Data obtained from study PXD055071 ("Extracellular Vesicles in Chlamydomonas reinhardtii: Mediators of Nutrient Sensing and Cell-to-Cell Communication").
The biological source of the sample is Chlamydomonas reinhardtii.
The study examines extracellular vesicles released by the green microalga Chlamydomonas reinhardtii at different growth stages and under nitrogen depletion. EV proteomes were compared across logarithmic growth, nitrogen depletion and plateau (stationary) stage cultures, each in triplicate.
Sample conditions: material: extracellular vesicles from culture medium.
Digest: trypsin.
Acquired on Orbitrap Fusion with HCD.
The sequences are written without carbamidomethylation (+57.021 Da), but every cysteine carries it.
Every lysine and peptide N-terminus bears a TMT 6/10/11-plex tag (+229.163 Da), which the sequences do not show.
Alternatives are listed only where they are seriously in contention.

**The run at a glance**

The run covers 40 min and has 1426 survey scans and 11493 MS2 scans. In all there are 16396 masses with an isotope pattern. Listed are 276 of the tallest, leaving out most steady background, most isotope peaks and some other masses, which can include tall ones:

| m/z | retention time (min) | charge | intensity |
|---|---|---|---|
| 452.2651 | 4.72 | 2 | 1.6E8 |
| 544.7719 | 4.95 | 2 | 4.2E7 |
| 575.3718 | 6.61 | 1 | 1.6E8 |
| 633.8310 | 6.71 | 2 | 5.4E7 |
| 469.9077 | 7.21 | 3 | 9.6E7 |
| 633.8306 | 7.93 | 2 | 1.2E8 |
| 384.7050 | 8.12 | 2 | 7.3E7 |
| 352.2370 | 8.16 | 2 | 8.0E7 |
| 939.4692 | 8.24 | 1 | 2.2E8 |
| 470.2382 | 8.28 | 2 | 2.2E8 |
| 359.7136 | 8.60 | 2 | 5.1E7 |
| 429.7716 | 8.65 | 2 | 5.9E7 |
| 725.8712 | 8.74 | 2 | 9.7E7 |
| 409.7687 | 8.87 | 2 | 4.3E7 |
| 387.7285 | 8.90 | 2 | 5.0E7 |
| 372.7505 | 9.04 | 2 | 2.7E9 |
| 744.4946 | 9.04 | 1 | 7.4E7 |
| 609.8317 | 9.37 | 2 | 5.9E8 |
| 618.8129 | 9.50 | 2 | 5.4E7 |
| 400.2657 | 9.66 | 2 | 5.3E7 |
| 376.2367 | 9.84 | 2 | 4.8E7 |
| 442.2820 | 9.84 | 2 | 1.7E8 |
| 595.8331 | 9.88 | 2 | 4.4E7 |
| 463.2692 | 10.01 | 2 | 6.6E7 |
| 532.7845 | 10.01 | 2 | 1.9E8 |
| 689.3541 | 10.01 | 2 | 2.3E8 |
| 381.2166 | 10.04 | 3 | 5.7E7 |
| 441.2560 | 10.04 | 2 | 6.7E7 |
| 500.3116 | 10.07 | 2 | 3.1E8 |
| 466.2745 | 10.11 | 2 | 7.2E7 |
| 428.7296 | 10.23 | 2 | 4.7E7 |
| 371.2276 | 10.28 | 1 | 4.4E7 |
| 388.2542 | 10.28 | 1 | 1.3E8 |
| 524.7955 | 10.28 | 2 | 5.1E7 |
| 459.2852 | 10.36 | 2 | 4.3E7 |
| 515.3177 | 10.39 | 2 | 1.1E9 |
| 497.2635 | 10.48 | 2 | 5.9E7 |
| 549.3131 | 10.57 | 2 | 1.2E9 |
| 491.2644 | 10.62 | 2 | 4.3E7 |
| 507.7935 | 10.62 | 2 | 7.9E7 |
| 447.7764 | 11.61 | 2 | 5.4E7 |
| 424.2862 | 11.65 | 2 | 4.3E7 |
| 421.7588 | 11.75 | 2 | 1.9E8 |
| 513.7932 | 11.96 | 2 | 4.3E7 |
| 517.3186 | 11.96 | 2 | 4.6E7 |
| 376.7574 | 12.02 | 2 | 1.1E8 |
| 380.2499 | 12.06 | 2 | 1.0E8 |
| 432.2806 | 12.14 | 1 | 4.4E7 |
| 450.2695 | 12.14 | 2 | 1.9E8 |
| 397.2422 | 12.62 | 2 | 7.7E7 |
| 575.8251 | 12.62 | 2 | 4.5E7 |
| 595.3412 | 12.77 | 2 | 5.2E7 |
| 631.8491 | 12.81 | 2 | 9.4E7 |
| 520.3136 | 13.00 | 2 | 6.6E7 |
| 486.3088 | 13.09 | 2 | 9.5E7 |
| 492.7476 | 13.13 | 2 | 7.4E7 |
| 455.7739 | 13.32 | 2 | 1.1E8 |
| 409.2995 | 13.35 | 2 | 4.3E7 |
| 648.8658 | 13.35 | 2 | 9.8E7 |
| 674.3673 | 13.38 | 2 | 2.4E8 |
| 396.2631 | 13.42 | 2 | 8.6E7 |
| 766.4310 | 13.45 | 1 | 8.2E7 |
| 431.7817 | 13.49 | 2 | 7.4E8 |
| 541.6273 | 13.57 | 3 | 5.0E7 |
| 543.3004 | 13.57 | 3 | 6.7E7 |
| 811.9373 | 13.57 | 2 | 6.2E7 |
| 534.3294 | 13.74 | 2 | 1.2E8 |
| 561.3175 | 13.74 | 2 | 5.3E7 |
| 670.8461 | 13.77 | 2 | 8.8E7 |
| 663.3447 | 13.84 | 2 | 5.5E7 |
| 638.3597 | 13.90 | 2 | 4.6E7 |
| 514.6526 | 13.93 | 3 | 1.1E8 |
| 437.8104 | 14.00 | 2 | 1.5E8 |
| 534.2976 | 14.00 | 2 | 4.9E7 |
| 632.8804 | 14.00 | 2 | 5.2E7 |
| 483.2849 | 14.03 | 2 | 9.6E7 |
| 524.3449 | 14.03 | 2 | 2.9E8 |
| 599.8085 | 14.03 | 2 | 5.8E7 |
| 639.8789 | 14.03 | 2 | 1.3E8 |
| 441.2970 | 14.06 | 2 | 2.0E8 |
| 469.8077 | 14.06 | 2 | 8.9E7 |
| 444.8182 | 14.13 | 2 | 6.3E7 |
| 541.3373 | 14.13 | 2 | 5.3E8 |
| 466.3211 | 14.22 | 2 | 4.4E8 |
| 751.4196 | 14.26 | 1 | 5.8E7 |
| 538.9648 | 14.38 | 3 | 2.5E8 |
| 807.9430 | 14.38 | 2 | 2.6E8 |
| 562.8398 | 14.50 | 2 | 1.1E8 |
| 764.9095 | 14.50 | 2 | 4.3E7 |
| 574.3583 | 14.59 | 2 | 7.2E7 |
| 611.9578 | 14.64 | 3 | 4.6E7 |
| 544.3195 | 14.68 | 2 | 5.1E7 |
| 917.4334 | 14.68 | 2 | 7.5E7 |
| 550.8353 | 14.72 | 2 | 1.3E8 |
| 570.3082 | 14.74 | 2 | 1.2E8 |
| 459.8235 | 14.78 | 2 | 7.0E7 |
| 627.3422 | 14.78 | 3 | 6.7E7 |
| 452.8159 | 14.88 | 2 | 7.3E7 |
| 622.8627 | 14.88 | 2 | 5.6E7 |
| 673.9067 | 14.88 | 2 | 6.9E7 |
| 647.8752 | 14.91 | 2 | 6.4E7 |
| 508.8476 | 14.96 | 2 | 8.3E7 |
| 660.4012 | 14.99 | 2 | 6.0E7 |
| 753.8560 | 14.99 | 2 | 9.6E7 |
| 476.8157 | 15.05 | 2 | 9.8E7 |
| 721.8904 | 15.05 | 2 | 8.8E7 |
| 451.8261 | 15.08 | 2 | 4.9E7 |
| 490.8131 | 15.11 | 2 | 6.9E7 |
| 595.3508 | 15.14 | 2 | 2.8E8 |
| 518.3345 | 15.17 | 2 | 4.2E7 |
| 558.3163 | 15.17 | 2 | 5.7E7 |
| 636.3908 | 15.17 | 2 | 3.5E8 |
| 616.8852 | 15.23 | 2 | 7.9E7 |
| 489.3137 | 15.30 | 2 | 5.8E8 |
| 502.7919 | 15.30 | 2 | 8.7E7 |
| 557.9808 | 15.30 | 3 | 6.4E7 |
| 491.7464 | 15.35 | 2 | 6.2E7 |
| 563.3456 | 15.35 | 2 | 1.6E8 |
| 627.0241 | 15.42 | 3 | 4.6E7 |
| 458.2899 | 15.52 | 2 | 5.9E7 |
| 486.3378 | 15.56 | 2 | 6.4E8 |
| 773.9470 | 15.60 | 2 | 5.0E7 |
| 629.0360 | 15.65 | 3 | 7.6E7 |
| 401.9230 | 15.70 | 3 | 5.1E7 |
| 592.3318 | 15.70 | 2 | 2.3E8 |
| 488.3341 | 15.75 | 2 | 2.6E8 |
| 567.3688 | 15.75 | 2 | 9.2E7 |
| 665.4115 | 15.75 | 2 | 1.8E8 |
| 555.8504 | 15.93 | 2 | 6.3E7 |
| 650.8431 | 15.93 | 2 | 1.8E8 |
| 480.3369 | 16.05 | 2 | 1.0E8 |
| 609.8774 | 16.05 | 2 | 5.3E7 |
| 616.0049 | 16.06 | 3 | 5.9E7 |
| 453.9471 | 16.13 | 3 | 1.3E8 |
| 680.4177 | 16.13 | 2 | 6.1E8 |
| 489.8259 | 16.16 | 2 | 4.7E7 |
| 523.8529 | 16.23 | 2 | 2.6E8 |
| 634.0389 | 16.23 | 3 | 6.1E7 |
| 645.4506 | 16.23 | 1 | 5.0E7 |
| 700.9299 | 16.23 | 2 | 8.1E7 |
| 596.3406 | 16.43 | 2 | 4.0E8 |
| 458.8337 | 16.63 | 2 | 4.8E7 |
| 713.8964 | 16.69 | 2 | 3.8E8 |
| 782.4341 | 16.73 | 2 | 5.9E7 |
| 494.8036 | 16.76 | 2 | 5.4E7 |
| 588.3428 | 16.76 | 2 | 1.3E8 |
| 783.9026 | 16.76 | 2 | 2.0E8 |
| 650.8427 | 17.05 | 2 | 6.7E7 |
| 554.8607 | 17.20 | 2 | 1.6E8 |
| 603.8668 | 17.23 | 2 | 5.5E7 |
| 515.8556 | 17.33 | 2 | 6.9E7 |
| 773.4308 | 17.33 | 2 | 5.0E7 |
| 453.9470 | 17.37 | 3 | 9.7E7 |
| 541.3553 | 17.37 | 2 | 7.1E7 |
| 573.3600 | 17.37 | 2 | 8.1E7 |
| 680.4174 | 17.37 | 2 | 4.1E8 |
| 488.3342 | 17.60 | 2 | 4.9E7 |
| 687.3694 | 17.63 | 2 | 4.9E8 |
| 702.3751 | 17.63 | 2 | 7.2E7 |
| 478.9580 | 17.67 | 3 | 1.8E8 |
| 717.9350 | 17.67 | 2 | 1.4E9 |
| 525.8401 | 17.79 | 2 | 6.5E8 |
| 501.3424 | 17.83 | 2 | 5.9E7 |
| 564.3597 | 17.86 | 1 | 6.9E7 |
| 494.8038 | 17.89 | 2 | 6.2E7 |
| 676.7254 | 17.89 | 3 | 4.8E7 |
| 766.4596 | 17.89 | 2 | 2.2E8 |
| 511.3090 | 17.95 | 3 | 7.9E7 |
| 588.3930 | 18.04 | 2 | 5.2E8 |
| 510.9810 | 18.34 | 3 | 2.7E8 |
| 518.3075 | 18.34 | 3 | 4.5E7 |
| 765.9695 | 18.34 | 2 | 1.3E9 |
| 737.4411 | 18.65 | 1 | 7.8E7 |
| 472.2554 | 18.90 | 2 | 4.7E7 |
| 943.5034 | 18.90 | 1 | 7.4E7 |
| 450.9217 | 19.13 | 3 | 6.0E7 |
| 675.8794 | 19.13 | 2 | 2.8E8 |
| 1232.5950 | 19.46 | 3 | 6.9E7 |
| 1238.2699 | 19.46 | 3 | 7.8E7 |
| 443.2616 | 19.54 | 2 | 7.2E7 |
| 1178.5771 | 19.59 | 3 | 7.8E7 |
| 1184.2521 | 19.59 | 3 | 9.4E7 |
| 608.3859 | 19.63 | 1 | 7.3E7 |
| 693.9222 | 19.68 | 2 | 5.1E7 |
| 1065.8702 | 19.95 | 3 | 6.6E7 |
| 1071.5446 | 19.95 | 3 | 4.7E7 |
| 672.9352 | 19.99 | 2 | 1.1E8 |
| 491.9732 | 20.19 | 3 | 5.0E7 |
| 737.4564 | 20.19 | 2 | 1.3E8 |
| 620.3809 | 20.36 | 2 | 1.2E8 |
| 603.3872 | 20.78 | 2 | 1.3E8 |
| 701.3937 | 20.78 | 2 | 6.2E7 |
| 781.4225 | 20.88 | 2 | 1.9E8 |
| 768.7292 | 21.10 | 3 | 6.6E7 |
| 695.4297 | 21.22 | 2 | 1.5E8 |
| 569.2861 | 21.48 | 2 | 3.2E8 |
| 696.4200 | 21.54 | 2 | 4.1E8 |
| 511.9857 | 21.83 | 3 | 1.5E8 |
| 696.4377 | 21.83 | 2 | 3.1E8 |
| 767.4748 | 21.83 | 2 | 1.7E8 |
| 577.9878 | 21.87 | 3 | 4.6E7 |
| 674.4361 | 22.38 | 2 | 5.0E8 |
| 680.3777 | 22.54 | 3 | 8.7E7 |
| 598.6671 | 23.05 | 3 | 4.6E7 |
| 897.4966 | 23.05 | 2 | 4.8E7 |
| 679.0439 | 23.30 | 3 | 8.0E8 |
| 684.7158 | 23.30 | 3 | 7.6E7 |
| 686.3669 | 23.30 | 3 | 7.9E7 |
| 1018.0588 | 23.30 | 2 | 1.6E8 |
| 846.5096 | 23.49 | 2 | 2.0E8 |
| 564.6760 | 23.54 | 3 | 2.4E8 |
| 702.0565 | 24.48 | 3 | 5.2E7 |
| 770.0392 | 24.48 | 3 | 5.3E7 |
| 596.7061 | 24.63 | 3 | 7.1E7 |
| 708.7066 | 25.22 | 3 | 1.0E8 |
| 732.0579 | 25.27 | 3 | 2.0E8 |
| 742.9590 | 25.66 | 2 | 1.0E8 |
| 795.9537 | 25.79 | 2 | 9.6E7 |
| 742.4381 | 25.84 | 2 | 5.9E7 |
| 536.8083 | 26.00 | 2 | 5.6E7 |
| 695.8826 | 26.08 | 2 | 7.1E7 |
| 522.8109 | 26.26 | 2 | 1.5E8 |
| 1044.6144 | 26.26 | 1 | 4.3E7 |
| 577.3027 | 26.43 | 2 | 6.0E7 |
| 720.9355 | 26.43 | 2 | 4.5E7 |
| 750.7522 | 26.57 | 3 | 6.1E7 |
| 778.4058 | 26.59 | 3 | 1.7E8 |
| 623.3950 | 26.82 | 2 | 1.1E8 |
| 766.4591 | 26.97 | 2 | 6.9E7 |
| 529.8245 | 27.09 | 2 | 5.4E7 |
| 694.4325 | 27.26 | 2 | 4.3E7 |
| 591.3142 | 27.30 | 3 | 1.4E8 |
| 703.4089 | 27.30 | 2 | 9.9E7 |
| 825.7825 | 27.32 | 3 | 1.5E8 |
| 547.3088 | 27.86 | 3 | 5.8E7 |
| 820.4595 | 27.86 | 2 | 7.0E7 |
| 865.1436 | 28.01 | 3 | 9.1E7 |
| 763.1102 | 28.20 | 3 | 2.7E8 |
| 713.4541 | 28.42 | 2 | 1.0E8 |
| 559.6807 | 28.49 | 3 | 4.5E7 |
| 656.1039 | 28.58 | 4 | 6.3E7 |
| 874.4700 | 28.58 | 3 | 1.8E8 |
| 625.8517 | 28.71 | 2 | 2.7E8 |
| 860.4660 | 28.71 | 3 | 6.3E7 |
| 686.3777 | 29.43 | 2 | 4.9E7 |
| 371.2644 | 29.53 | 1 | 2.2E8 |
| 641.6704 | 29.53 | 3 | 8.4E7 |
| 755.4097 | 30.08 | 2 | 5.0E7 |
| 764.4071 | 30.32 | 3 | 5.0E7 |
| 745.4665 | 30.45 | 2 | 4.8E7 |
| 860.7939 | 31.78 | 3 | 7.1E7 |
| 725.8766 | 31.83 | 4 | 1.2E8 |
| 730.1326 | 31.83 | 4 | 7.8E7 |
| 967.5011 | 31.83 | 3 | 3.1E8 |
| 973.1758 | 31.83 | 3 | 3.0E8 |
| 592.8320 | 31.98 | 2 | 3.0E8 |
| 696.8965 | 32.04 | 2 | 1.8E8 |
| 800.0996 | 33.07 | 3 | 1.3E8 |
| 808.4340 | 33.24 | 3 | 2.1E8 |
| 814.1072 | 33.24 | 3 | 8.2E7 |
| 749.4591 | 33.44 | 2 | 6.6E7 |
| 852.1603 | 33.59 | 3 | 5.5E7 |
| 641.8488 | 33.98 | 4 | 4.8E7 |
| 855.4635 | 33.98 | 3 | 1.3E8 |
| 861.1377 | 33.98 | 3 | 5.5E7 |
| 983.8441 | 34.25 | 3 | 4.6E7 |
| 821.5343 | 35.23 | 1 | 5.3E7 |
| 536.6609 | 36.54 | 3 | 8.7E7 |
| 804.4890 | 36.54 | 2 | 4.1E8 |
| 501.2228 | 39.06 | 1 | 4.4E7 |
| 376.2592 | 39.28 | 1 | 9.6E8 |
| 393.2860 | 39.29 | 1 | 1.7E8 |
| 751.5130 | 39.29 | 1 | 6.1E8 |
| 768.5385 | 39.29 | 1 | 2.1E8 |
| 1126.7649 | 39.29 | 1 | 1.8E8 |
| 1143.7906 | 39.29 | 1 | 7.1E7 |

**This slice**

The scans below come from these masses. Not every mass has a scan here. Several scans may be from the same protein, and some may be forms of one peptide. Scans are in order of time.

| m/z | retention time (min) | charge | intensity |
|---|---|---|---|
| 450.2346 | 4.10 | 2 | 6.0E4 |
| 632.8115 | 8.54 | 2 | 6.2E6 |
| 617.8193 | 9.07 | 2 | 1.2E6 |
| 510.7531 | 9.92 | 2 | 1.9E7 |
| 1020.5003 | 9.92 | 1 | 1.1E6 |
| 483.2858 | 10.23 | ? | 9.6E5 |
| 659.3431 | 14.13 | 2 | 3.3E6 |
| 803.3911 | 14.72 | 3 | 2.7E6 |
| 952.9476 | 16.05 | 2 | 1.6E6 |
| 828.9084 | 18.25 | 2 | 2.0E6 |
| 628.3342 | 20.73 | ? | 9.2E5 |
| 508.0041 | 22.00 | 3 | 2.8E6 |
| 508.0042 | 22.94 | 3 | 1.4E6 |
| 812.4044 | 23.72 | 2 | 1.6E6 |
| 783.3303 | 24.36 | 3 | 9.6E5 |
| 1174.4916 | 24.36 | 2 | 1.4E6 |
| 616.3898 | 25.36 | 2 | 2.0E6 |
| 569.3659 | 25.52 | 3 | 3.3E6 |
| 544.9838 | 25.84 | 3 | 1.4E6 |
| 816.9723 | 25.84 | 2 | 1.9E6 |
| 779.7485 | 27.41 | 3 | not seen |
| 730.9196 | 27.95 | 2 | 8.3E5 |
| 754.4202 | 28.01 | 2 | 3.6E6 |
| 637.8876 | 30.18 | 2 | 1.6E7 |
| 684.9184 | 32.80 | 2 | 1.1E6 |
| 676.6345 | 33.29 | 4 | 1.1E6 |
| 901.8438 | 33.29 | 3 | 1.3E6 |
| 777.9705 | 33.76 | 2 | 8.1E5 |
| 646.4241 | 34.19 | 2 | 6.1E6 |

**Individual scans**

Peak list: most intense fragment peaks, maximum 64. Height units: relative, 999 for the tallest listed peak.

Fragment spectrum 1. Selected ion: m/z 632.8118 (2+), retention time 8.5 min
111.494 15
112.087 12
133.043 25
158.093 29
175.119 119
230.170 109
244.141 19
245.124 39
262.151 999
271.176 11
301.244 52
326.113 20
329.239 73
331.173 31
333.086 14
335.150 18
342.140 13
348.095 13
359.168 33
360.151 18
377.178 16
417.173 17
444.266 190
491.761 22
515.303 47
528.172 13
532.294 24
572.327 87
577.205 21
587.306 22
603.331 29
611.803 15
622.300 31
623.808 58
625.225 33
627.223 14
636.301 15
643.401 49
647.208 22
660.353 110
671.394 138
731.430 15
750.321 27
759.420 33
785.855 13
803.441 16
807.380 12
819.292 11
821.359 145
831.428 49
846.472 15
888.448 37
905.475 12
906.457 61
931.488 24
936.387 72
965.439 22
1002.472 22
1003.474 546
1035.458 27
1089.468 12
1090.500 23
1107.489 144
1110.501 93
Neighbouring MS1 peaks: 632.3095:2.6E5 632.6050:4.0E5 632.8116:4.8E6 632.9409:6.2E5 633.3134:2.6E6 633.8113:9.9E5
Top candidate: VDAGVCGN[+0.9840]SR - 99%
Annotated peaks: 112.09 R-NH3 immonium | 133.04 C(cam) immonium | 158.09 y1-NH3 | 175.12 y1 | 230.17 cleaved tag | 244.14 y2-H2O | 245.12 y2-NH3 | 262.15 y2 | 301.24 a1 | 329.24 b1 | 333.09 int(CGN[+0.9840]) | 359.17 y3-H2O | 360.15 y3-NH3 | 377.18 y3 | 417.17 y4-NH3 | 444.27 b2 | 515.30 b3 | 572.33 b4 | 577.21 y5-NH3 | 623.81 parent-H2O^2 | 643.40 a5 | 671.39 b5 | 750.32 y7 | 821.36 y8 | 831.43 b6 | 888.45 b7 | 936.39 y9 | 1003.47 b8 | 1090.50 b9

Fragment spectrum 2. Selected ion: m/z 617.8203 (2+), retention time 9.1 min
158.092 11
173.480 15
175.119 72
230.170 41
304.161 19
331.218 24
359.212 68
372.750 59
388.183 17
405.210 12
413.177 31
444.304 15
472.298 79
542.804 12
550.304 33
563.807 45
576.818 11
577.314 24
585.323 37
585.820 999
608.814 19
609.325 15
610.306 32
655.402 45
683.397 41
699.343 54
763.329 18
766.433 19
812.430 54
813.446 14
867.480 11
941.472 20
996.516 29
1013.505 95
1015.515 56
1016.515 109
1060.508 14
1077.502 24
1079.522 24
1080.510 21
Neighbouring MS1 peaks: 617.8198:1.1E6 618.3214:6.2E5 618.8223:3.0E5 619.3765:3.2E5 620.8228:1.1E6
Top candidate: ELPNM[+15.9949]TER - 99%
Annotated peaks: 158.09 y1-NH3 | 175.12 y1 | 230.17 cleaved tag | 304.16 y2 | 331.22 a1 | 359.21 b1 | 388.18 y3-NH3 | 405.21 y3 | 444.30 a2 | 472.30 b2 | 585.82 parent-CH4SO^2 | 608.81 parent-H2O^2 | 655.40 a4 | 683.40 b4 | 699.34 y6-CH4SO | 766.43 b5-CH4SO | 812.43 y7-CH4SO | 867.48 b6-CH4SO | 996.52 b7-CH4SO | 1060.51 b7

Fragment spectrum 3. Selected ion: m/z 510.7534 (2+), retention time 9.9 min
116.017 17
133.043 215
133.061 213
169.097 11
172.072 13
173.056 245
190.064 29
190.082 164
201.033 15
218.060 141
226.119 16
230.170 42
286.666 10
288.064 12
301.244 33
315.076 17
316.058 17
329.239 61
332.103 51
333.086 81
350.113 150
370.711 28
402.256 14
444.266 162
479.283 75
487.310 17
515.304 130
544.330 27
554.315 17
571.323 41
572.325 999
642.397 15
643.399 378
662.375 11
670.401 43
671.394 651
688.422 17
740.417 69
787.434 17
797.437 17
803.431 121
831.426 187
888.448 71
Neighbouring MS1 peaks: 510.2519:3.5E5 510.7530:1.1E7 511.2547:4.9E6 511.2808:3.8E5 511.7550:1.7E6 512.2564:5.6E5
Relative to scan 1, this peptide measures about 244.12 Da lighter. Shared peaks include scan 1's b1, b2, b3, b4, b5, b6 and b7. Shifted by that mass: scan 1's y3 to 133.06 (y1 here).
Top candidate: VDAGVCGN - 99%
Annotated peaks: 133.04 C(cam) immonium | 133.06 y1 | 172.07 y2-H2O | 173.06 y2-NH3 | 190.06 int(CG-CO) | 190.08 y2 | 218.06 int(CG) | 230.17 cleaved tag | 301.24 a1 | 329.24 b1 | 332.10 y3-H2O | 333.09 y3-NH3 | 350.11 y3 | 444.27 b2 | 487.31 a3 | 515.30 b3 | 544.33 a4 | 554.32 b4-H2O | 572.33 b4 | 643.40 a5 | 671.39 b5 | 803.43 a6 | 831.43 b6 | 888.45 b7

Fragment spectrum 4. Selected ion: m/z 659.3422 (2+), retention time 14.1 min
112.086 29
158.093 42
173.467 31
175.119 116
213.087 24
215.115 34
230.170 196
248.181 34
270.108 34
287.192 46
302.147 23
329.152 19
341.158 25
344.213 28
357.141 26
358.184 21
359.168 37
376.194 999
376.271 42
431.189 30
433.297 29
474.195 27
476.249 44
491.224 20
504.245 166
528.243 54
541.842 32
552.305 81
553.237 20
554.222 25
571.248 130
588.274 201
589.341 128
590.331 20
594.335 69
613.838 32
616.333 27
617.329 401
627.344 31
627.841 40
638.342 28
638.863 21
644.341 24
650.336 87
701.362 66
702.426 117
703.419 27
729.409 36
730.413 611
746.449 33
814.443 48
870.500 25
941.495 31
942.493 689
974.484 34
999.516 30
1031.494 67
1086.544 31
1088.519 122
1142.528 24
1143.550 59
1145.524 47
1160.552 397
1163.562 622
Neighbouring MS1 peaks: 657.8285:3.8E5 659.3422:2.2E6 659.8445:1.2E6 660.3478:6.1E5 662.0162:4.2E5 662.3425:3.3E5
Top candidate: GGCLLPDGSGR - 99%
Annotated peaks: 112.09 R-NH3 immonium | 158.09 y1-NH3 | 175.12 y1 | 213.09 int(PD) | 215.12 y2-NH3 | 230.17 cleaved tag | 270.11 int(PDG) | 287.19 b1 | 302.15 y3-NH3 | 344.21 b2 | 357.14 int(PDGS) | 358.18 y4-H2O | 359.17 y4-NH3 | 376.19 y4 | 474.20 y5-NH3 | 476.25 a3 | 491.22 y5 | 504.25 b3 | 571.25 y6-NH3 | 588.27 y6 | 617.33 b4 | 650.34 parent-H2O^2 | 701.36 y7 | 730.41 b5 | 814.44 y8 | 942.49 b7 | 999.52 b8 | 1031.49 y10 | 1086.54 b9

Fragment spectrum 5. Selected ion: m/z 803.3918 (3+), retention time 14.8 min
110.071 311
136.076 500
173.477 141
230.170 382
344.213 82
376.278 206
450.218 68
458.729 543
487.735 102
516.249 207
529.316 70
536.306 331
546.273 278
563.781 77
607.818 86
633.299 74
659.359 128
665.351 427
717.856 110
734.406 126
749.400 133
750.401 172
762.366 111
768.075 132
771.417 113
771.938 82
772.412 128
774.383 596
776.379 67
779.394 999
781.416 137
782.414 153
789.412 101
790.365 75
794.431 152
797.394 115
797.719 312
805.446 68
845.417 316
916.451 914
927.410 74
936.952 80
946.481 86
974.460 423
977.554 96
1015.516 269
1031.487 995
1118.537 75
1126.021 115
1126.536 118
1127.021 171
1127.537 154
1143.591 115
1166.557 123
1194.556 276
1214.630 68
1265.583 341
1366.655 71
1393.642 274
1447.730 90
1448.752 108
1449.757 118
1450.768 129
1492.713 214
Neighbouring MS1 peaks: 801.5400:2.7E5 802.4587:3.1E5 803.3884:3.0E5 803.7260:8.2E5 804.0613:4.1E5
Top candidate: NSDLDAEGYAQVHNECK - 99%
Annotated peaks: 110.07 H immonium | 136.08 Y immonium | 230.17 cleaved tag | 344.21 b1 | 376.28 y1 | 450.22 y5-NH3^2 | 458.73 y5^2 | 536.31 y2 | 546.27 b3 | 563.78 y7-NH3^2 | 607.82 y8^2 | 659.36 b4 | 665.35 y3 | 717.86 y10^2 | 762.37 y4-NH3 | 774.38 b5 | 779.39 y4 | 797.39 parent-H2O^3 | 797.72 parent-NH3^3 | 845.42 b6 | 916.45 y5 | 974.46 b7 | 1015.52 y6 | 1031.49 b8 | 1143.59 y7 | 1166.56 a9 | 1194.56 b9 | 1214.63 y8 | 1265.58 b10 | 1393.64 b11 | 1492.71 b12

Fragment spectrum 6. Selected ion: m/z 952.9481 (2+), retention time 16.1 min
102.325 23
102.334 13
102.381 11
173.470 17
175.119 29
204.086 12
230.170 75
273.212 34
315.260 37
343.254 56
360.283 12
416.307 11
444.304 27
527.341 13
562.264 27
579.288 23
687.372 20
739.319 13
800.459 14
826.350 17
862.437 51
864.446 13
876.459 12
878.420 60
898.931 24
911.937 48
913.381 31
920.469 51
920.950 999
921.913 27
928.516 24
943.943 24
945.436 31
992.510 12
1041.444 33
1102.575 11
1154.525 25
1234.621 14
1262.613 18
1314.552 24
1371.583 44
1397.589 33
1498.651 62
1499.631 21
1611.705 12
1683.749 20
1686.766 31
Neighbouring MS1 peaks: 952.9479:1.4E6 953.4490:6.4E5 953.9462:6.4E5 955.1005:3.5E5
Top candidate: LTM[+15.9949]CIQSSCPSGYR - 99%
Annotated peaks: 175.12 y1 | 230.17 cleaved tag | 315.26 a1 | 343.25 b1 | 416.31 a2 | 444.30 b2 | 527.34 b3-CH4SO | 562.26 y5-NH3 | 579.29 y5 | 687.37 b4-CH4SO | 739.32 y6 | 800.46 b5-CH4SO | 826.35 y7 | 864.45 b5 | 913.38 y8 | 920.95 parent-CH4SO^2 | 928.52 b6-CH4SO | 943.94 parent-H2O^2 | 992.51 b6 | 1041.44 y9 | 1102.58 b8-CH4SO | 1154.53 y10 | 1262.61 b9-CH4SO | 1314.55 y11 | 1397.59 y12-CH4SO

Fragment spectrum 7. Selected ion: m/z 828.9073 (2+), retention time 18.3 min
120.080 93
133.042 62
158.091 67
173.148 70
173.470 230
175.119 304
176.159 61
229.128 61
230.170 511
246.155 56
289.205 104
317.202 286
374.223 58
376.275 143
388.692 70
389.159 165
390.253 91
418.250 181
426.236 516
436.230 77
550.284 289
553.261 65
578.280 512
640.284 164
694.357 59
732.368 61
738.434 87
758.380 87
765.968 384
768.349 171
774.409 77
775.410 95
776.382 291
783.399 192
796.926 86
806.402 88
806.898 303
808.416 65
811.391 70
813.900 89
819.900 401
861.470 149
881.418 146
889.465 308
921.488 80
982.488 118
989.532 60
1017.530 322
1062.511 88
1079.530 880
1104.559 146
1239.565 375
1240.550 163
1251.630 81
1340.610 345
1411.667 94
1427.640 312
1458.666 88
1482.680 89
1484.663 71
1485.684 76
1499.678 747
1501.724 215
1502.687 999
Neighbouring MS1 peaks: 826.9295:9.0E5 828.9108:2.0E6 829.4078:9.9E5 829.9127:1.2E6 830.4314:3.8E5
Top candidate: STCPTLQSFCAR - 99%
Annotated peaks: 120.08 F immonium | 133.04 C(cam) immonium | 158.09 y1-NH3 | 175.12 y1 | 229.13 y2-NH3 | 230.17 cleaved tag | 246.16 y2 | 289.21 a1 | 317.20 b1 | 389.16 y3-NH3 | 390.25 a2 | 418.25 b2 | 550.28 a3 | 553.26 y4 | 578.28 b3 | 640.28 y5 | 758.38 b5-H2O | 768.35 y6 | 776.38 b5 | 819.90 parent-H2O^2 | 861.47 a6 | 881.42 y7 | 889.47 b6 | 982.49 y8 | 989.53 a7 | 1017.53 b7 | 1062.51 y9-NH3 | 1079.53 y9 | 1104.56 b8 | 1239.57 y10 | 1251.63 b9 | 1340.61 y11 | 1411.67 b10 | 1482.68 b11

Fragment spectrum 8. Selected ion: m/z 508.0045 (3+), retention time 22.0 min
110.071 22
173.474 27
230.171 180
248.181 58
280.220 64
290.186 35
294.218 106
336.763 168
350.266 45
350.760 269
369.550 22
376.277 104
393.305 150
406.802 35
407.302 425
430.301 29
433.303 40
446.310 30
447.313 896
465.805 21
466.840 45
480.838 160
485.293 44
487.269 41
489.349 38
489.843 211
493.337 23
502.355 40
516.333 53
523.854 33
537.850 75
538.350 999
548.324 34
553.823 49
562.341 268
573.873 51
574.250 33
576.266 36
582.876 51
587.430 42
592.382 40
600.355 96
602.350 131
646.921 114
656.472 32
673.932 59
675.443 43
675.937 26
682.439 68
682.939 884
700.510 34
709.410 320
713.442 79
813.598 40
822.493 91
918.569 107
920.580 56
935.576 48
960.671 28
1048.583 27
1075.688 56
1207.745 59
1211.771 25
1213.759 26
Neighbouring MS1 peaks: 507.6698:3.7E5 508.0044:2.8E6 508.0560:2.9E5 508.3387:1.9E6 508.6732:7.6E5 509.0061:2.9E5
Top candidate: KIIFN[+0.9840]AK - 99%
Annotated peaks: 230.17 cleaved tag | 294.22 b1^2 | 350.76 b2^2 | 376.28 y1 | 407.30 b3^2 | 447.31 y2 | 480.84 b4^2 | 538.35 b5^2 | 562.34 y3 | 573.87 b6^2 | 587.43 b1 | 700.51 b2 | 709.41 y4 | 813.60 b3 | 822.49 y5 | 935.58 y6 | 960.67 b4 | 1075.69 b5

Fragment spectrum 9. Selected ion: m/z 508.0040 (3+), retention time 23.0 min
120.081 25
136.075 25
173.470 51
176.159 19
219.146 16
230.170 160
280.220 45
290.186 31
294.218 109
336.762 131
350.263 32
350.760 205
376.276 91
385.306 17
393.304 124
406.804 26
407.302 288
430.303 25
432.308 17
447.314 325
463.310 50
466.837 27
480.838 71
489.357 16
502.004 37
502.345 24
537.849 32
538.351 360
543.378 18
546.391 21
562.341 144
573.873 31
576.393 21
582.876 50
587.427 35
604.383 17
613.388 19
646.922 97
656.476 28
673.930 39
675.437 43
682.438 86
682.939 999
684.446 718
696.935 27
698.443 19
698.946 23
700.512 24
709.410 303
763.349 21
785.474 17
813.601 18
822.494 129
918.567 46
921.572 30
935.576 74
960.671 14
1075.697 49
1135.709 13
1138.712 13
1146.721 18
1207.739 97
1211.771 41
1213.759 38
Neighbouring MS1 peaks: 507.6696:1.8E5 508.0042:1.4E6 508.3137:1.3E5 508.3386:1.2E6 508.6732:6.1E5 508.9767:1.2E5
The same precursor as scan 8. Shared peaks include scan 8's b5^2, b6^2, y1, y2, y3, y4, y5 and y6.
Top candidate: KIIFN[+0.9840]AK - 99%
Annotated peaks: 120.08 F immonium | 230.17 cleaved tag | 294.22 b1^2 | 350.76 b2^2 | 376.28 y1 | 407.30 b3^2 | 447.31 y2 | 480.84 b4^2 | 502.00 parent-H2O^3 | 538.35 b5^2 | 562.34 y3 | 573.87 b6^2 | 587.43 b1 | 700.51 b2 | 709.41 y4 | 813.60 b3 | 822.49 y5 | 935.58 y6 | 960.67 b4 | 1075.70 b5 | 1146.72 b6

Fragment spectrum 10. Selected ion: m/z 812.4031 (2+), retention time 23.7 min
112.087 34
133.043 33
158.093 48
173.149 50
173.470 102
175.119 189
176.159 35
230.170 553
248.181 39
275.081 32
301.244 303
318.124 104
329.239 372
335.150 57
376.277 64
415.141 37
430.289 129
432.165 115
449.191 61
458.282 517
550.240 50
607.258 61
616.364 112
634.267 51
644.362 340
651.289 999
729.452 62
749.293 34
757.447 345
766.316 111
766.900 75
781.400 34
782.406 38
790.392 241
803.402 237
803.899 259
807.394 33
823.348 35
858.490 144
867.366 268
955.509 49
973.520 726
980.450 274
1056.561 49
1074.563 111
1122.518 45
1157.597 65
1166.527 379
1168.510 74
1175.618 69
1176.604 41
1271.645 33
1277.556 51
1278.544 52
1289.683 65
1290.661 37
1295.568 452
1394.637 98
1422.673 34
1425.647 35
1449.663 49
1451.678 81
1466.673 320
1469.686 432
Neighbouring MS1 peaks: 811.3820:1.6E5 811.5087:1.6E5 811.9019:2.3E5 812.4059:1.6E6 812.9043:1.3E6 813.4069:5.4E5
Top candidate: VEWLTDTTNCR - 99%
Annotated peaks: 112.09 R-NH3 immonium | 133.04 C(cam) immonium | 158.09 y1-NH3 | 175.12 y1 | 230.17 cleaved tag | 275.08 int(NC) | 301.24 a1 | 318.12 y2-NH3 | 329.24 b1 | 335.15 y2 | 430.29 a2 | 432.17 y3-NH3 | 449.19 y3 | 458.28 b2 | 550.24 y4 | 616.36 a3 | 634.27 y5-NH3 | 644.36 b3 | 651.29 y5 | 729.45 a4 | 749.29 y6-NH3 | 757.45 b4 | 766.32 y6 | 803.40 parent-H2O^2 | 803.90 parent-NH3^2 | 858.49 b5 | 867.37 y7 | 955.51 b6-H2O | 973.52 b6 | 980.45 y8 | 1056.56 b7-H2O | 1074.56 b7 | 1157.60 b8-H2O | 1166.53 y9 | 1175.62 b8 | 1271.65 b9-H2O | 1277.56 y10-H2O | 1278.54 y10-NH3 | 1295.57 y10

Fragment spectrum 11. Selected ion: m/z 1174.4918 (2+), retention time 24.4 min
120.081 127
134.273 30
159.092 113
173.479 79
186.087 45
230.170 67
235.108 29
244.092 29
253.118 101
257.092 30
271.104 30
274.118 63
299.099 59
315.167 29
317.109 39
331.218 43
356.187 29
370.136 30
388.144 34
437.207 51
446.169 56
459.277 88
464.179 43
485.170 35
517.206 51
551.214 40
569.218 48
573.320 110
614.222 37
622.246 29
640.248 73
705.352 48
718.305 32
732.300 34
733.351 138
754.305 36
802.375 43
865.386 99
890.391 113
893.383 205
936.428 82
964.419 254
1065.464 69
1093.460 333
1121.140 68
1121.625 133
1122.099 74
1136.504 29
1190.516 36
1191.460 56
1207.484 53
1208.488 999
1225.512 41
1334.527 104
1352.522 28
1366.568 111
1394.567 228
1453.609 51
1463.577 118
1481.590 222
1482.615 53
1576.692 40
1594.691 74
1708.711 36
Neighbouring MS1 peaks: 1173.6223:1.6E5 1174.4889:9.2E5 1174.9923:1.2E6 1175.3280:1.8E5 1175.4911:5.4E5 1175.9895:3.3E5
Top candidate: TQNCCAEDWSLNAGDGSFS - 99%
Annotated peaks: 120.08 F immonium | 159.09 W immonium | 186.09 int(NA) | 230.17 cleaved tag | 235.11 y2-H2O | 244.09 int(AGD) | 253.12 y2 | 274.12 int(WS) | 315.17 int(SLN) | 317.11 int(GDGS) | 331.22 b1 | 459.28 b2 | 551.21 y6-H2O | 569.22 y6 | 573.32 b3 | 622.25 y7-H2O | 640.25 y7 | 705.35 a4 | 733.35 b4 | 754.31 y8 | 865.39 a5 | 893.38 b5 | 936.43 a6 | 964.42 b6 | 1065.46 a7 | 1093.46 b7 | 1191.46 b8-NH3 | 1208.49 b8 | 1366.57 y13-H2O | 1394.57 b9 | 1453.61 a10 | 1463.58 b10-H2O | 1481.59 b10 | 1576.69 b11-H2O | 1594.69 b11 | 1708.71 b12

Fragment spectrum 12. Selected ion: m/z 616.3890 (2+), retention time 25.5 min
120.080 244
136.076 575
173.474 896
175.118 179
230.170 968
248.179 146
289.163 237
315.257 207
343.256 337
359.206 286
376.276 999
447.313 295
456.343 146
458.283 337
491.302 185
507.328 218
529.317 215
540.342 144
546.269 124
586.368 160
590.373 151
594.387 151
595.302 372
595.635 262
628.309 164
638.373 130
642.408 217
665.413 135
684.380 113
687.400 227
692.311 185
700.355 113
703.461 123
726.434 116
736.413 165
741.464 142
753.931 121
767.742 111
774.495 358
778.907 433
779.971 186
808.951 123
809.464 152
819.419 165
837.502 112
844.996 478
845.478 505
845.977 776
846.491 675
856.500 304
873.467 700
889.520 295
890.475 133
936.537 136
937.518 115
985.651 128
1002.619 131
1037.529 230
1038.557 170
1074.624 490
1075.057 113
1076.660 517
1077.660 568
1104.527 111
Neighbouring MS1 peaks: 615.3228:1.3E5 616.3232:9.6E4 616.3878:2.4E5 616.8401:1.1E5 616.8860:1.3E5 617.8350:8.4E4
Top candidate: LDALVDK - 90%
Annotated peaks: 230.17 cleaved tag | 315.26 a1 | 343.26 b1 | 376.28 y1 | 458.28 b2 | 491.30 y2 | 529.32 b3 | 590.37 y3 | 642.41 b4 | 703.46 y4 | 741.46 b5 | 774.50 y5 | 856.50 b6 | 889.52 y6

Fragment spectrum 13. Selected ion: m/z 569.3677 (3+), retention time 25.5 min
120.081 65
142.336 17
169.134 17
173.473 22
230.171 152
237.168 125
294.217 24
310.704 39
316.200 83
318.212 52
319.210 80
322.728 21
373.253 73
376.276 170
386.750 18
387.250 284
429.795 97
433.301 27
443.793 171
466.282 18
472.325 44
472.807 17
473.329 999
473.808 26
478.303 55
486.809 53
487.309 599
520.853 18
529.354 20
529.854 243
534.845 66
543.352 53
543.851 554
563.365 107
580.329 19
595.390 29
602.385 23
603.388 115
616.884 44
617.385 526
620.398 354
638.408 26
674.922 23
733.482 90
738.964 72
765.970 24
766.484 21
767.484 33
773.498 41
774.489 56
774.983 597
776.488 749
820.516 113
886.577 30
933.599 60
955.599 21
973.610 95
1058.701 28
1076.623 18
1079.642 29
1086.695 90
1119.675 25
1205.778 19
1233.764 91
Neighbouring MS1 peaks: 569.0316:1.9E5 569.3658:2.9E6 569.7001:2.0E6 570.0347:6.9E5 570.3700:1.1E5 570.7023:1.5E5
Top candidate: KGELSIFPK - 99%
Annotated peaks: 120.08 F immonium | 230.17 cleaved tag | 237.17 y2^2 | 294.22 b1^2 | 310.70 y3^2 | 322.73 b2^2 | 376.28 y1 | 387.25 b3^2 | 443.79 b4^2 | 473.33 y2 | 478.30 b5-H2O^2 | 487.31 b5^2 | 534.85 b6-H2O^2 | 543.85 b6^2 | 563.37 parent-H2O^3 | 602.39 y3-H2O | 617.39 b7^2 | 620.40 y3 | 733.48 y4 | 773.50 b3 | 820.52 y5 | 886.58 b4 | 933.60 y6 | 955.60 b5-H2O | 973.61 b5 | 1058.70 a6 | 1086.70 b6 | 1233.76 b7

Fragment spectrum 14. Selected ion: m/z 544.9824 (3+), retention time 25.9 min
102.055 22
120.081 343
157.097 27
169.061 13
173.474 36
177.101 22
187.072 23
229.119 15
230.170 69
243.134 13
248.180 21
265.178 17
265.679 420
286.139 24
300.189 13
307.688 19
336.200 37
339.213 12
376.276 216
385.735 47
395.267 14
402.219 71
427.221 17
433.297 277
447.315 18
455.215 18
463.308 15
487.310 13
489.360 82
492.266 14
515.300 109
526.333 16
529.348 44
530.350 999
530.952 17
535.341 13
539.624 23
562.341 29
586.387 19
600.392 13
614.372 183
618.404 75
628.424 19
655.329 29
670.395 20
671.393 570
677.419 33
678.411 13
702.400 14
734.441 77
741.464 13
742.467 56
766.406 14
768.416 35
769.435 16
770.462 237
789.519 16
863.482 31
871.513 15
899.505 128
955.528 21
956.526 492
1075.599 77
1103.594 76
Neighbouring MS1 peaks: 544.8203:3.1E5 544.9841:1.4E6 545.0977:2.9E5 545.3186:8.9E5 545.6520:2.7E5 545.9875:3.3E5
Top candidate: GDIVGVEGFPGK - 99%
Annotated peaks: 102.06 E immonium | 120.08 F immonium | 157.10 int(VG) | 169.06 int(EG-H2O) | 187.07 int(EG) | 229.12 int(DI) | 230.17 cleaved tag | 265.68 y3^2 | 286.14 int(GVE) | 339.21 y4^2 | 376.28 y1 | 402.22 b2 | 433.30 y2 | 487.31 a3 | 515.30 b3 | 530.35 y3 | 614.37 b4 | 671.39 b5 | 677.42 y4 | 734.44 y5 | 742.47 a6 | 770.46 b6 | 863.48 y6 | 871.51 a7 | 899.51 b7 | 956.53 b8 | 1075.60 a9 | 1103.59 b9

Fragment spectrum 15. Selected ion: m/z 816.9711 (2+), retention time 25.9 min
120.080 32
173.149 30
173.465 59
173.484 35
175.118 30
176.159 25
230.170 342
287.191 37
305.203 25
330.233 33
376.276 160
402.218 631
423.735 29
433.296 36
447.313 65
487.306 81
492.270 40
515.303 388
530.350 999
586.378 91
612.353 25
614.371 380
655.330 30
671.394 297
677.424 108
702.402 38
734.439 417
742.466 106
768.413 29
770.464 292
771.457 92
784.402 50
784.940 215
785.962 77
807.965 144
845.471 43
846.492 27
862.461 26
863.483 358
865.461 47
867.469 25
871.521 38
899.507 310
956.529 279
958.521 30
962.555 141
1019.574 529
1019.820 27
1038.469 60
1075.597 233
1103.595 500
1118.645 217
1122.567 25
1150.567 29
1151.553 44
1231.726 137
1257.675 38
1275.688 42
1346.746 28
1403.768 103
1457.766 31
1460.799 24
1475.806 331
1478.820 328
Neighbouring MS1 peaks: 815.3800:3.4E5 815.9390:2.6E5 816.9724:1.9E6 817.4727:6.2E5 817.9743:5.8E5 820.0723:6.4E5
Same neutral mass as scan 14, in a different charge state and at about the same time. Shared peaks include scan 14's b8, b9, y1, y2, y3, y4, y5 and y6.
Top candidate: GDIVGVEGFPGK - 99%
Annotated peaks: 120.08 F immonium | 230.17 cleaved tag | 287.19 b1 | 376.28 y1 | 402.22 b2 | 423.74 y6-NH3^2 | 433.30 y2 | 487.31 a3 | 515.30 b3 | 530.35 y3 | 586.38 a4 | 614.37 b4 | 671.39 b5 | 677.42 y4 | 734.44 y5 | 742.47 a6 | 770.46 b6 | 807.97 parent-H2O^2 | 845.47 y6-H2O | 863.48 y6 | 899.51 b7 | 956.53 b8 | 962.56 y7 | 1019.57 y8 | 1075.60 a9 | 1103.60 b9 | 1118.65 y9 | 1231.73 y10 | 1257.68 b11 | 1346.75 y11

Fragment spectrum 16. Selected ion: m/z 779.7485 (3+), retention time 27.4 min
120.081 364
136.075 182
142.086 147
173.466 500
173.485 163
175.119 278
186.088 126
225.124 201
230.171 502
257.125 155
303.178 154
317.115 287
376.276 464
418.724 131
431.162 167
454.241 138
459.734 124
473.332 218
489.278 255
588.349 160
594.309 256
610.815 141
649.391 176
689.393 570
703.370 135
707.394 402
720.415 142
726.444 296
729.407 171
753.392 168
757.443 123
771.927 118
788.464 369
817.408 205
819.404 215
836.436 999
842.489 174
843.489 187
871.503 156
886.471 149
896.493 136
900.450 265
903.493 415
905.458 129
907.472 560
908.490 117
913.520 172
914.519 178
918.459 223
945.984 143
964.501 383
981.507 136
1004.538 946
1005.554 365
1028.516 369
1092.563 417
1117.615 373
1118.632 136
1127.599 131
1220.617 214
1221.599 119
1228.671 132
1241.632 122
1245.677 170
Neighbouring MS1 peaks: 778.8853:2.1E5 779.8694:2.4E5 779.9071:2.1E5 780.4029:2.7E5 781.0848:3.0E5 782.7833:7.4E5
Top candidate: YNSLEAGQQLTDVTVSVAGR - 99%
Annotated peaks: 136.08 Y immonium | 175.12 y1 | 186.09 int(GQ) | 230.17 cleaved tag | 257.13 int(QQ) | 303.18 y3 | 489.28 y5 | 588.35 y6 | 594.31 b3 | 689.39 y7 | 707.39 b4 | 788.46 y8 | 819.40 b5-NH3 | 836.44 b5 | 886.47 y9-NH3 | 903.49 y9 | 907.47 b6 | 964.50 b7 | 1004.54 y10 | 1092.56 b8 | 1117.62 y11 | 1220.62 b9 | 1245.68 y12

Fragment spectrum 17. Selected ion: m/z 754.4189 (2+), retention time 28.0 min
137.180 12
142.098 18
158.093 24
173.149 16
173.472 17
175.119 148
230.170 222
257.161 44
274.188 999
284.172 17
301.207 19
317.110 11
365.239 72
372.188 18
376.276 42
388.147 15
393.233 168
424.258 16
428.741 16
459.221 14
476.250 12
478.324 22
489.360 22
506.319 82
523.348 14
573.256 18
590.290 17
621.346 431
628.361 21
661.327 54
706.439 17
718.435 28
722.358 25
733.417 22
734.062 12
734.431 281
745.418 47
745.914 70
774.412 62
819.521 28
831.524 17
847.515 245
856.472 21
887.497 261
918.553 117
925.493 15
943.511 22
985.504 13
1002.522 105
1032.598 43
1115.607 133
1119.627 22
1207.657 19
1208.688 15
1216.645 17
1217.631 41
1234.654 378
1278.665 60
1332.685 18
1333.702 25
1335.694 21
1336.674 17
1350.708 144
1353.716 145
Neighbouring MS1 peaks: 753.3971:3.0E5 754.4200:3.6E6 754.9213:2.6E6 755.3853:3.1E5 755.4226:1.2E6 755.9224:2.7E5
Top candidate: YLDLIANSDVR - 99%
Annotated peaks: 158.09 y1-NH3 | 175.12 y1 | 230.17 cleaved tag | 257.16 y2-NH3 | 274.19 y2 | 317.11 int(NSD) | 365.24 a1 | 372.19 y3-NH3 | 388.15 int(ANSD) | 393.23 b1 | 459.22 y4-NH3 | 476.25 y4 | 478.32 a2 | 506.32 b2 | 590.29 y5 | 621.35 b3 | 661.33 y6 | 706.44 a4 | 734.43 b4 | 745.42 parent-H2O^2 | 745.91 parent-NH3^2 | 774.41 y7 | 819.52 a5 | 847.52 b5 | 887.50 y8 | 918.55 b6 | 985.50 y9-NH3 | 1002.52 y9 | 1032.60 b7 | 1115.61 y10 | 1119.63 b8 | 1216.65 b9-H2O | 1217.63 b9-NH3 | 1234.65 b9

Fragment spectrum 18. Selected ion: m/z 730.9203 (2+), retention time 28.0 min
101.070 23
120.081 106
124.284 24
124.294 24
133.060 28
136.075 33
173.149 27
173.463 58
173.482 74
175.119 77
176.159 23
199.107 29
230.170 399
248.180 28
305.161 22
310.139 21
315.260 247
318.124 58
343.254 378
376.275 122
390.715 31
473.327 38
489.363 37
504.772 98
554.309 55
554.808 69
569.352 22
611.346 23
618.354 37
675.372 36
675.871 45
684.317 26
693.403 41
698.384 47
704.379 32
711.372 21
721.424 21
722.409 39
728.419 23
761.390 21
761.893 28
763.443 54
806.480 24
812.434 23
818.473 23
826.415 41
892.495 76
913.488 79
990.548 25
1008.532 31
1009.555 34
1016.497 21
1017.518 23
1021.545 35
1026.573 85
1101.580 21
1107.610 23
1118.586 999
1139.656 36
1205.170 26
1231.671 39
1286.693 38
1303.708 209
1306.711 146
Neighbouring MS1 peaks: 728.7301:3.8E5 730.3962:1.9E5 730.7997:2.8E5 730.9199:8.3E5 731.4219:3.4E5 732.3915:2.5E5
Top candidate: IPEESQLIFR - 99%
Annotated peaks: 101.07 Q immonium | 120.08 F immonium | 175.12 y1 | 230.17 cleaved tag | 305.16 y2-NH3 | 315.26 a1 | 343.25 b1 | 569.35 b3 | 698.38 b4 | 722.41 parent-NH3^2 | 763.44 y6 | 892.50 y7 | 913.49 b6 | 1009.56 b7-NH3 | 1021.55 y8 | 1026.57 b7 | 1118.59 y9 | 1139.66 b8

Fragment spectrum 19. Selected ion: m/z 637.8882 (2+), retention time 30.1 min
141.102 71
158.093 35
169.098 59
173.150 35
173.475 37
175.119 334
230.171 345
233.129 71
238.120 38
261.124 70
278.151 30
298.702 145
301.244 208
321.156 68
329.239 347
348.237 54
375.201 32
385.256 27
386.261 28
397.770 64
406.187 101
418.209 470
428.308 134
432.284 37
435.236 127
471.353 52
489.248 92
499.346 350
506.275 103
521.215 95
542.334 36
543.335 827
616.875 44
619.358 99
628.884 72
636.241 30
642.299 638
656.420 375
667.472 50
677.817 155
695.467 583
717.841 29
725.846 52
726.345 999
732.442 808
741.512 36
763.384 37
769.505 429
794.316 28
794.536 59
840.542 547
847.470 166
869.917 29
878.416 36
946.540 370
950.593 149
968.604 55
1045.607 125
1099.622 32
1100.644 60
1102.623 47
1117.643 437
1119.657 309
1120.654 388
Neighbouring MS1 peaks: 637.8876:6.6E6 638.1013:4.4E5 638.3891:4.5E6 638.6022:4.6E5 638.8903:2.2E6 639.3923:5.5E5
Top candidate: VVDLLAPYR - 99%
Annotated peaks: 141.10 int(AP-CO) | 158.09 y1-NH3 | 169.10 int(AP) | 175.12 y1 | 230.17 cleaved tag | 233.13 int(PY-CO) | 261.12 int(PY) | 301.24 a1 | 321.16 y2-NH3 | 329.24 b1 | 418.21 y3-NH3 | 428.31 b2 | 435.24 y3 | 489.25 y4-NH3 | 506.28 y4 | 543.34 b3 | 619.36 y5 | 628.88 parent-H2O^2 | 656.42 b4 | 732.44 y6 | 741.51 a5 | 769.51 b5 | 840.54 b6 | 847.47 y7 | 946.54 y8

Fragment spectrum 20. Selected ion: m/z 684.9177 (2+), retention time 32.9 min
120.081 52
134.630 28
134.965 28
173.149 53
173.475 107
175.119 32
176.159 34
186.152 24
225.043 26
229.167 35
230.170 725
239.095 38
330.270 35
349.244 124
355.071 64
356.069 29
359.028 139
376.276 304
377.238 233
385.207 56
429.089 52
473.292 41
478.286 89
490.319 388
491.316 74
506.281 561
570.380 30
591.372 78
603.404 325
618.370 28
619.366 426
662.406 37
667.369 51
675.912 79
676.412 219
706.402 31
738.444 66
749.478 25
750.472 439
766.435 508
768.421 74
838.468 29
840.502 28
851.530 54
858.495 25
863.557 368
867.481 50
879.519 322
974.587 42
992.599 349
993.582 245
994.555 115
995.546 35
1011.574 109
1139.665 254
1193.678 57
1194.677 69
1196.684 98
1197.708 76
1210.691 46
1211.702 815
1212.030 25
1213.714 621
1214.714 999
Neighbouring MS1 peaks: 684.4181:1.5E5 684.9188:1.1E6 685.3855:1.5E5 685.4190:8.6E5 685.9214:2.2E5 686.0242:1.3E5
Top candidate: FELFINK - 99%
Annotated peaks: 120.08 F immonium | 230.17 cleaved tag | 349.24 a1 | 376.28 y1 | 377.24 b1 | 473.29 y2-NH3 | 478.29 a2 | 490.32 y2 | 506.28 b2 | 591.37 a3 | 603.40 y3 | 619.37 b3 | 675.91 parent-H2O^2 | 676.41 parent-NH3^2 | 738.44 a4 | 750.47 y4 | 766.44 b4 | 851.53 a5 | 863.56 y5 | 879.52 b5 | 974.59 y6-H2O | 992.60 y6

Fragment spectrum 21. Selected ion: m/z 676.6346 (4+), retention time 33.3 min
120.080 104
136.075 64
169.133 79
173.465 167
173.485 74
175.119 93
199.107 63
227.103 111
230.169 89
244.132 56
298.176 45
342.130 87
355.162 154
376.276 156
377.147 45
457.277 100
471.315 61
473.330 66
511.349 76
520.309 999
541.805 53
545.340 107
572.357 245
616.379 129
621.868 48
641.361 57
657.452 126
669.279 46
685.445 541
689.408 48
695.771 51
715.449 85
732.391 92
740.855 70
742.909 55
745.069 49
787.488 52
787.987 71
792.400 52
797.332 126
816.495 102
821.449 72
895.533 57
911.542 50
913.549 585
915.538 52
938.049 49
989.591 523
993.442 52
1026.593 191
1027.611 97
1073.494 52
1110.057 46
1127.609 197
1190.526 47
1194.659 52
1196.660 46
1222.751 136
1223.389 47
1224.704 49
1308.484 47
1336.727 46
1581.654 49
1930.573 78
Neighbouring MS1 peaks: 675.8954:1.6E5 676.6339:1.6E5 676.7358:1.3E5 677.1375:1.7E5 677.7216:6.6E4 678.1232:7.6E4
Top candidate: VVSGLPEDTPEQPVLPTVAGVTLR - 90%
Annotated peaks: 175.12 y1 | 230.17 cleaved tag | 244.13 int(VSG) | 298.18 int(PTV) | 342.13 int(PED) | 355.16 int(PEQ) | 457.28 y9^2 | 545.34 y5 | 572.36 b4 | 616.38 y6 | 657.45 a5 | 685.45 b5 | 715.45 y7 | 816.50 y8 | 895.53 y9-H2O | 911.54 b7 | 913.55 y9 | 1127.61 b9 | 1222.75 y12

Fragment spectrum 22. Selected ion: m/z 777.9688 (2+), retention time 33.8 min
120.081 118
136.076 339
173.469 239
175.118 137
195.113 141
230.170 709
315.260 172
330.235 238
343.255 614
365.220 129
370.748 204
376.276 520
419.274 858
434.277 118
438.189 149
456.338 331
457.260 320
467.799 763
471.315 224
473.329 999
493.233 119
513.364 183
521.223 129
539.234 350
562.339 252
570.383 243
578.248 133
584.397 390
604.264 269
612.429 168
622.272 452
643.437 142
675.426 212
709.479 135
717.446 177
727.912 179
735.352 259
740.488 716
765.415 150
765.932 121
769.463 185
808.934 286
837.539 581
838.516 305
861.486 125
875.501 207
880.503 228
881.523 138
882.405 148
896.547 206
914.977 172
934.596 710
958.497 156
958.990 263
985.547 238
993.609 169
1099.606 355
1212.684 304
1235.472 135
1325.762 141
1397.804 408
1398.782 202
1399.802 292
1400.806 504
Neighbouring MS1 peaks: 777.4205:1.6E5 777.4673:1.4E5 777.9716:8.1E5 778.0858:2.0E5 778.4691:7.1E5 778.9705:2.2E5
Top candidate: LINFYLGEK - 99%
Annotated peaks: 120.08 F immonium | 136.08 Y immonium | 230.17 cleaved tag | 315.26 a1 | 343.26 b1 | 376.28 y1 | 456.34 b2 | 562.34 y3 | 570.38 b3 | 675.43 y4 | 717.45 b4 | 769.46 parent-NH3^2 | 880.50 b5 | 985.55 y6 | 993.61 b6 | 1099.61 y7 | 1212.68 y8

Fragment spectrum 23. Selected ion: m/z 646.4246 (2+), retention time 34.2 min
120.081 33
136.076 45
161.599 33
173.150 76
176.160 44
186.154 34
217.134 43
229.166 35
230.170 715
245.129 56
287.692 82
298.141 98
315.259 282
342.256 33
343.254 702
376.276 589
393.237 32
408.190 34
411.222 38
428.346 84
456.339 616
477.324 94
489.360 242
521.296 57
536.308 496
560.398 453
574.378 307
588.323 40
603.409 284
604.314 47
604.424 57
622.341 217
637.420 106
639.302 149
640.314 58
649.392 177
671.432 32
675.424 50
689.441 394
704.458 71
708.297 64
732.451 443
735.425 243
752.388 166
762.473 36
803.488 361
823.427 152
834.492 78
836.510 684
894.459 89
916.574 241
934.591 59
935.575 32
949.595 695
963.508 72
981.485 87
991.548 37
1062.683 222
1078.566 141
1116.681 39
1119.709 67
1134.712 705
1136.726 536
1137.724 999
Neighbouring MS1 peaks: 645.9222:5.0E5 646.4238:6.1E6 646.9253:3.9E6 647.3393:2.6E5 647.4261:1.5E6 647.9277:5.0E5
Top candidate: LLFEALK - 99%
Annotated peaks: 120.08 F immonium | 230.17 cleaved tag | 315.26 a1 | 343.25 b1 | 376.28 y1 | 428.35 a2 | 456.34 b2 | 489.36 y2 | 560.40 y3 | 603.41 b3 | 637.42 parent-H2O^2 | 671.43 y4-H2O | 689.44 y4 | 704.46 a4 | 732.45 b4 | 803.49 b5 | 836.51 y5 | 916.57 b6 | 949.60 y6

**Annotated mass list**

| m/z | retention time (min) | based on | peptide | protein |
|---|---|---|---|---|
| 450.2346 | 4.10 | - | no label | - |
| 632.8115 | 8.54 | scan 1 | VDAGVCGN[+0.9840]SR | Pherophorin domain-containing protein (A0A2K3E1H8) |
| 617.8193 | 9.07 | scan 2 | ELPNM[+15.9949]TER | Lysine--tRNA ligase (A8J7C8) |
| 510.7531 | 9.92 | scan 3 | VDAGVCGN | Pherophorin domain-containing protein (A0A2K3E1H8) |
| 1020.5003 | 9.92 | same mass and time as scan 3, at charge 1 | VDAGVCGN | Pherophorin domain-containing protein (A0A2K3E1H8) |
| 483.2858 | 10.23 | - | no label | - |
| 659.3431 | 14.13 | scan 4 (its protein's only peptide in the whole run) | GGCLLPDGSGR | Peptidase M11 gametolysin domain-containing protein (A0A2K3CPF9) (rests on one peptide) |
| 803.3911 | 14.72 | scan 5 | NSDLDAEGYAQVHNECK | Lysine--tRNA ligase (A8J7C8) |
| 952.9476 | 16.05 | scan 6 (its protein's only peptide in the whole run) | LTM[+15.9949]CIQSSCPSGYR | Chitin-binding type-2 domain-containing protein (A0A2K3DGN6) (rests on one peptide) |
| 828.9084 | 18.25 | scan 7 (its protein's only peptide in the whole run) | STCPTLQSFCAR | Pherophorin domain-containing protein (A0A2K3DDR2) (rests on one peptide) |
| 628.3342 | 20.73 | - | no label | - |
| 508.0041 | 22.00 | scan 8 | KIIFN[+0.9840]AK | Pherophorin domain-containing protein (A0A2K3E1H8) |
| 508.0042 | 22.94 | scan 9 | KIIFN[+0.9840]AK | Pherophorin domain-containing protein (A0A2K3E1H8) |
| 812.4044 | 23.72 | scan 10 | VEWLTDTTNCR | Pherophorin domain-containing protein (A0A2K3E1H8) |
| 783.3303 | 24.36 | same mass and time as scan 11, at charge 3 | TQNCCAEDWSLNAGDGSFS | Pherophorin domain-containing protein (A0A2K3E1H8) |
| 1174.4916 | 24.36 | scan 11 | TQNCCAEDWSLNAGDGSFS | Pherophorin domain-containing protein (A0A2K3E1H8) |
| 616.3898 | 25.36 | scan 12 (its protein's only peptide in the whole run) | LDALVDK | Uncharacterized protein (A8J6T1) (rests on one peptide) |
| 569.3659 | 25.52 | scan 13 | KGELSIFPK | Lysine--tRNA ligase (A8J7C8) |
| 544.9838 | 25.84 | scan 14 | GDIVGVEGFPGK | Lysine--tRNA ligase (A8J7C8) |
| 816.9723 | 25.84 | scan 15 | GDIVGVEGFPGK | Lysine--tRNA ligase (A8J7C8) |
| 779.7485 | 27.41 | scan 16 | YNSLEAGQQLTDVTVSVAGR | Lysine--tRNA ligase (A8J7C8) |
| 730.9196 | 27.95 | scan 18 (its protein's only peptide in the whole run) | IPEESQLIFR | Uncharacterized protein (A0A2K3DP18) (rests on one peptide) |
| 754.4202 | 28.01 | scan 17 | YLDLIANSDVR | Lysine--tRNA ligase (A8J7C8) |
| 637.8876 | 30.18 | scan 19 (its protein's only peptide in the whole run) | VVDLLAPYR | atpB (rests on one peptide) |
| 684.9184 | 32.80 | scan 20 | FELFINK | Lysine--tRNA ligase (A8J7C8) |
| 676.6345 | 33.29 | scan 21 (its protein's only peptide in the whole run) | VVSGLPEDTPEQPVLPTVAGVTLR | Uncharacterized protein (A8IFC8) (rests on one peptide) |
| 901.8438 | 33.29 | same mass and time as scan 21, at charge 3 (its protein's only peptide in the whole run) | VVSGLPEDTPEQPVLPTVAGVTLR | Uncharacterized protein (A8IFC8) (rests on one peptide) |
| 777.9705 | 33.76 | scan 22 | LINFYLGEK | CSBP |
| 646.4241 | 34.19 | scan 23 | LLFEALK | CSBP |

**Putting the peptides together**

- Scans 1, 3, 8, 9, 10 and 11: 5 peptides of Pherophorin domain-containing protein (CHLRE_02g094450v5, A0A2K3E1H8). These scans cover residues 124-130, 679-688, 697-707 and 793-811 of its 819 residues.
- Scans 2, 5, 13, 14, 15, 16, 17 and 20: 7 peptides of Lysine--tRNA ligase (CHLRE_03g160500v5, A8J7C8). These scans cover residues 119-138, 169-185, 187-198, 201-209, 239-249 and 484-498 of its 591 residues.
- Scans 22 and 23: 2 peptides of Sedoheptulose-1,7-bisphosphatase, chloroplastic (CSBP, P46284). These scans cover residues 138-144 and 274-282 of its 389 residues.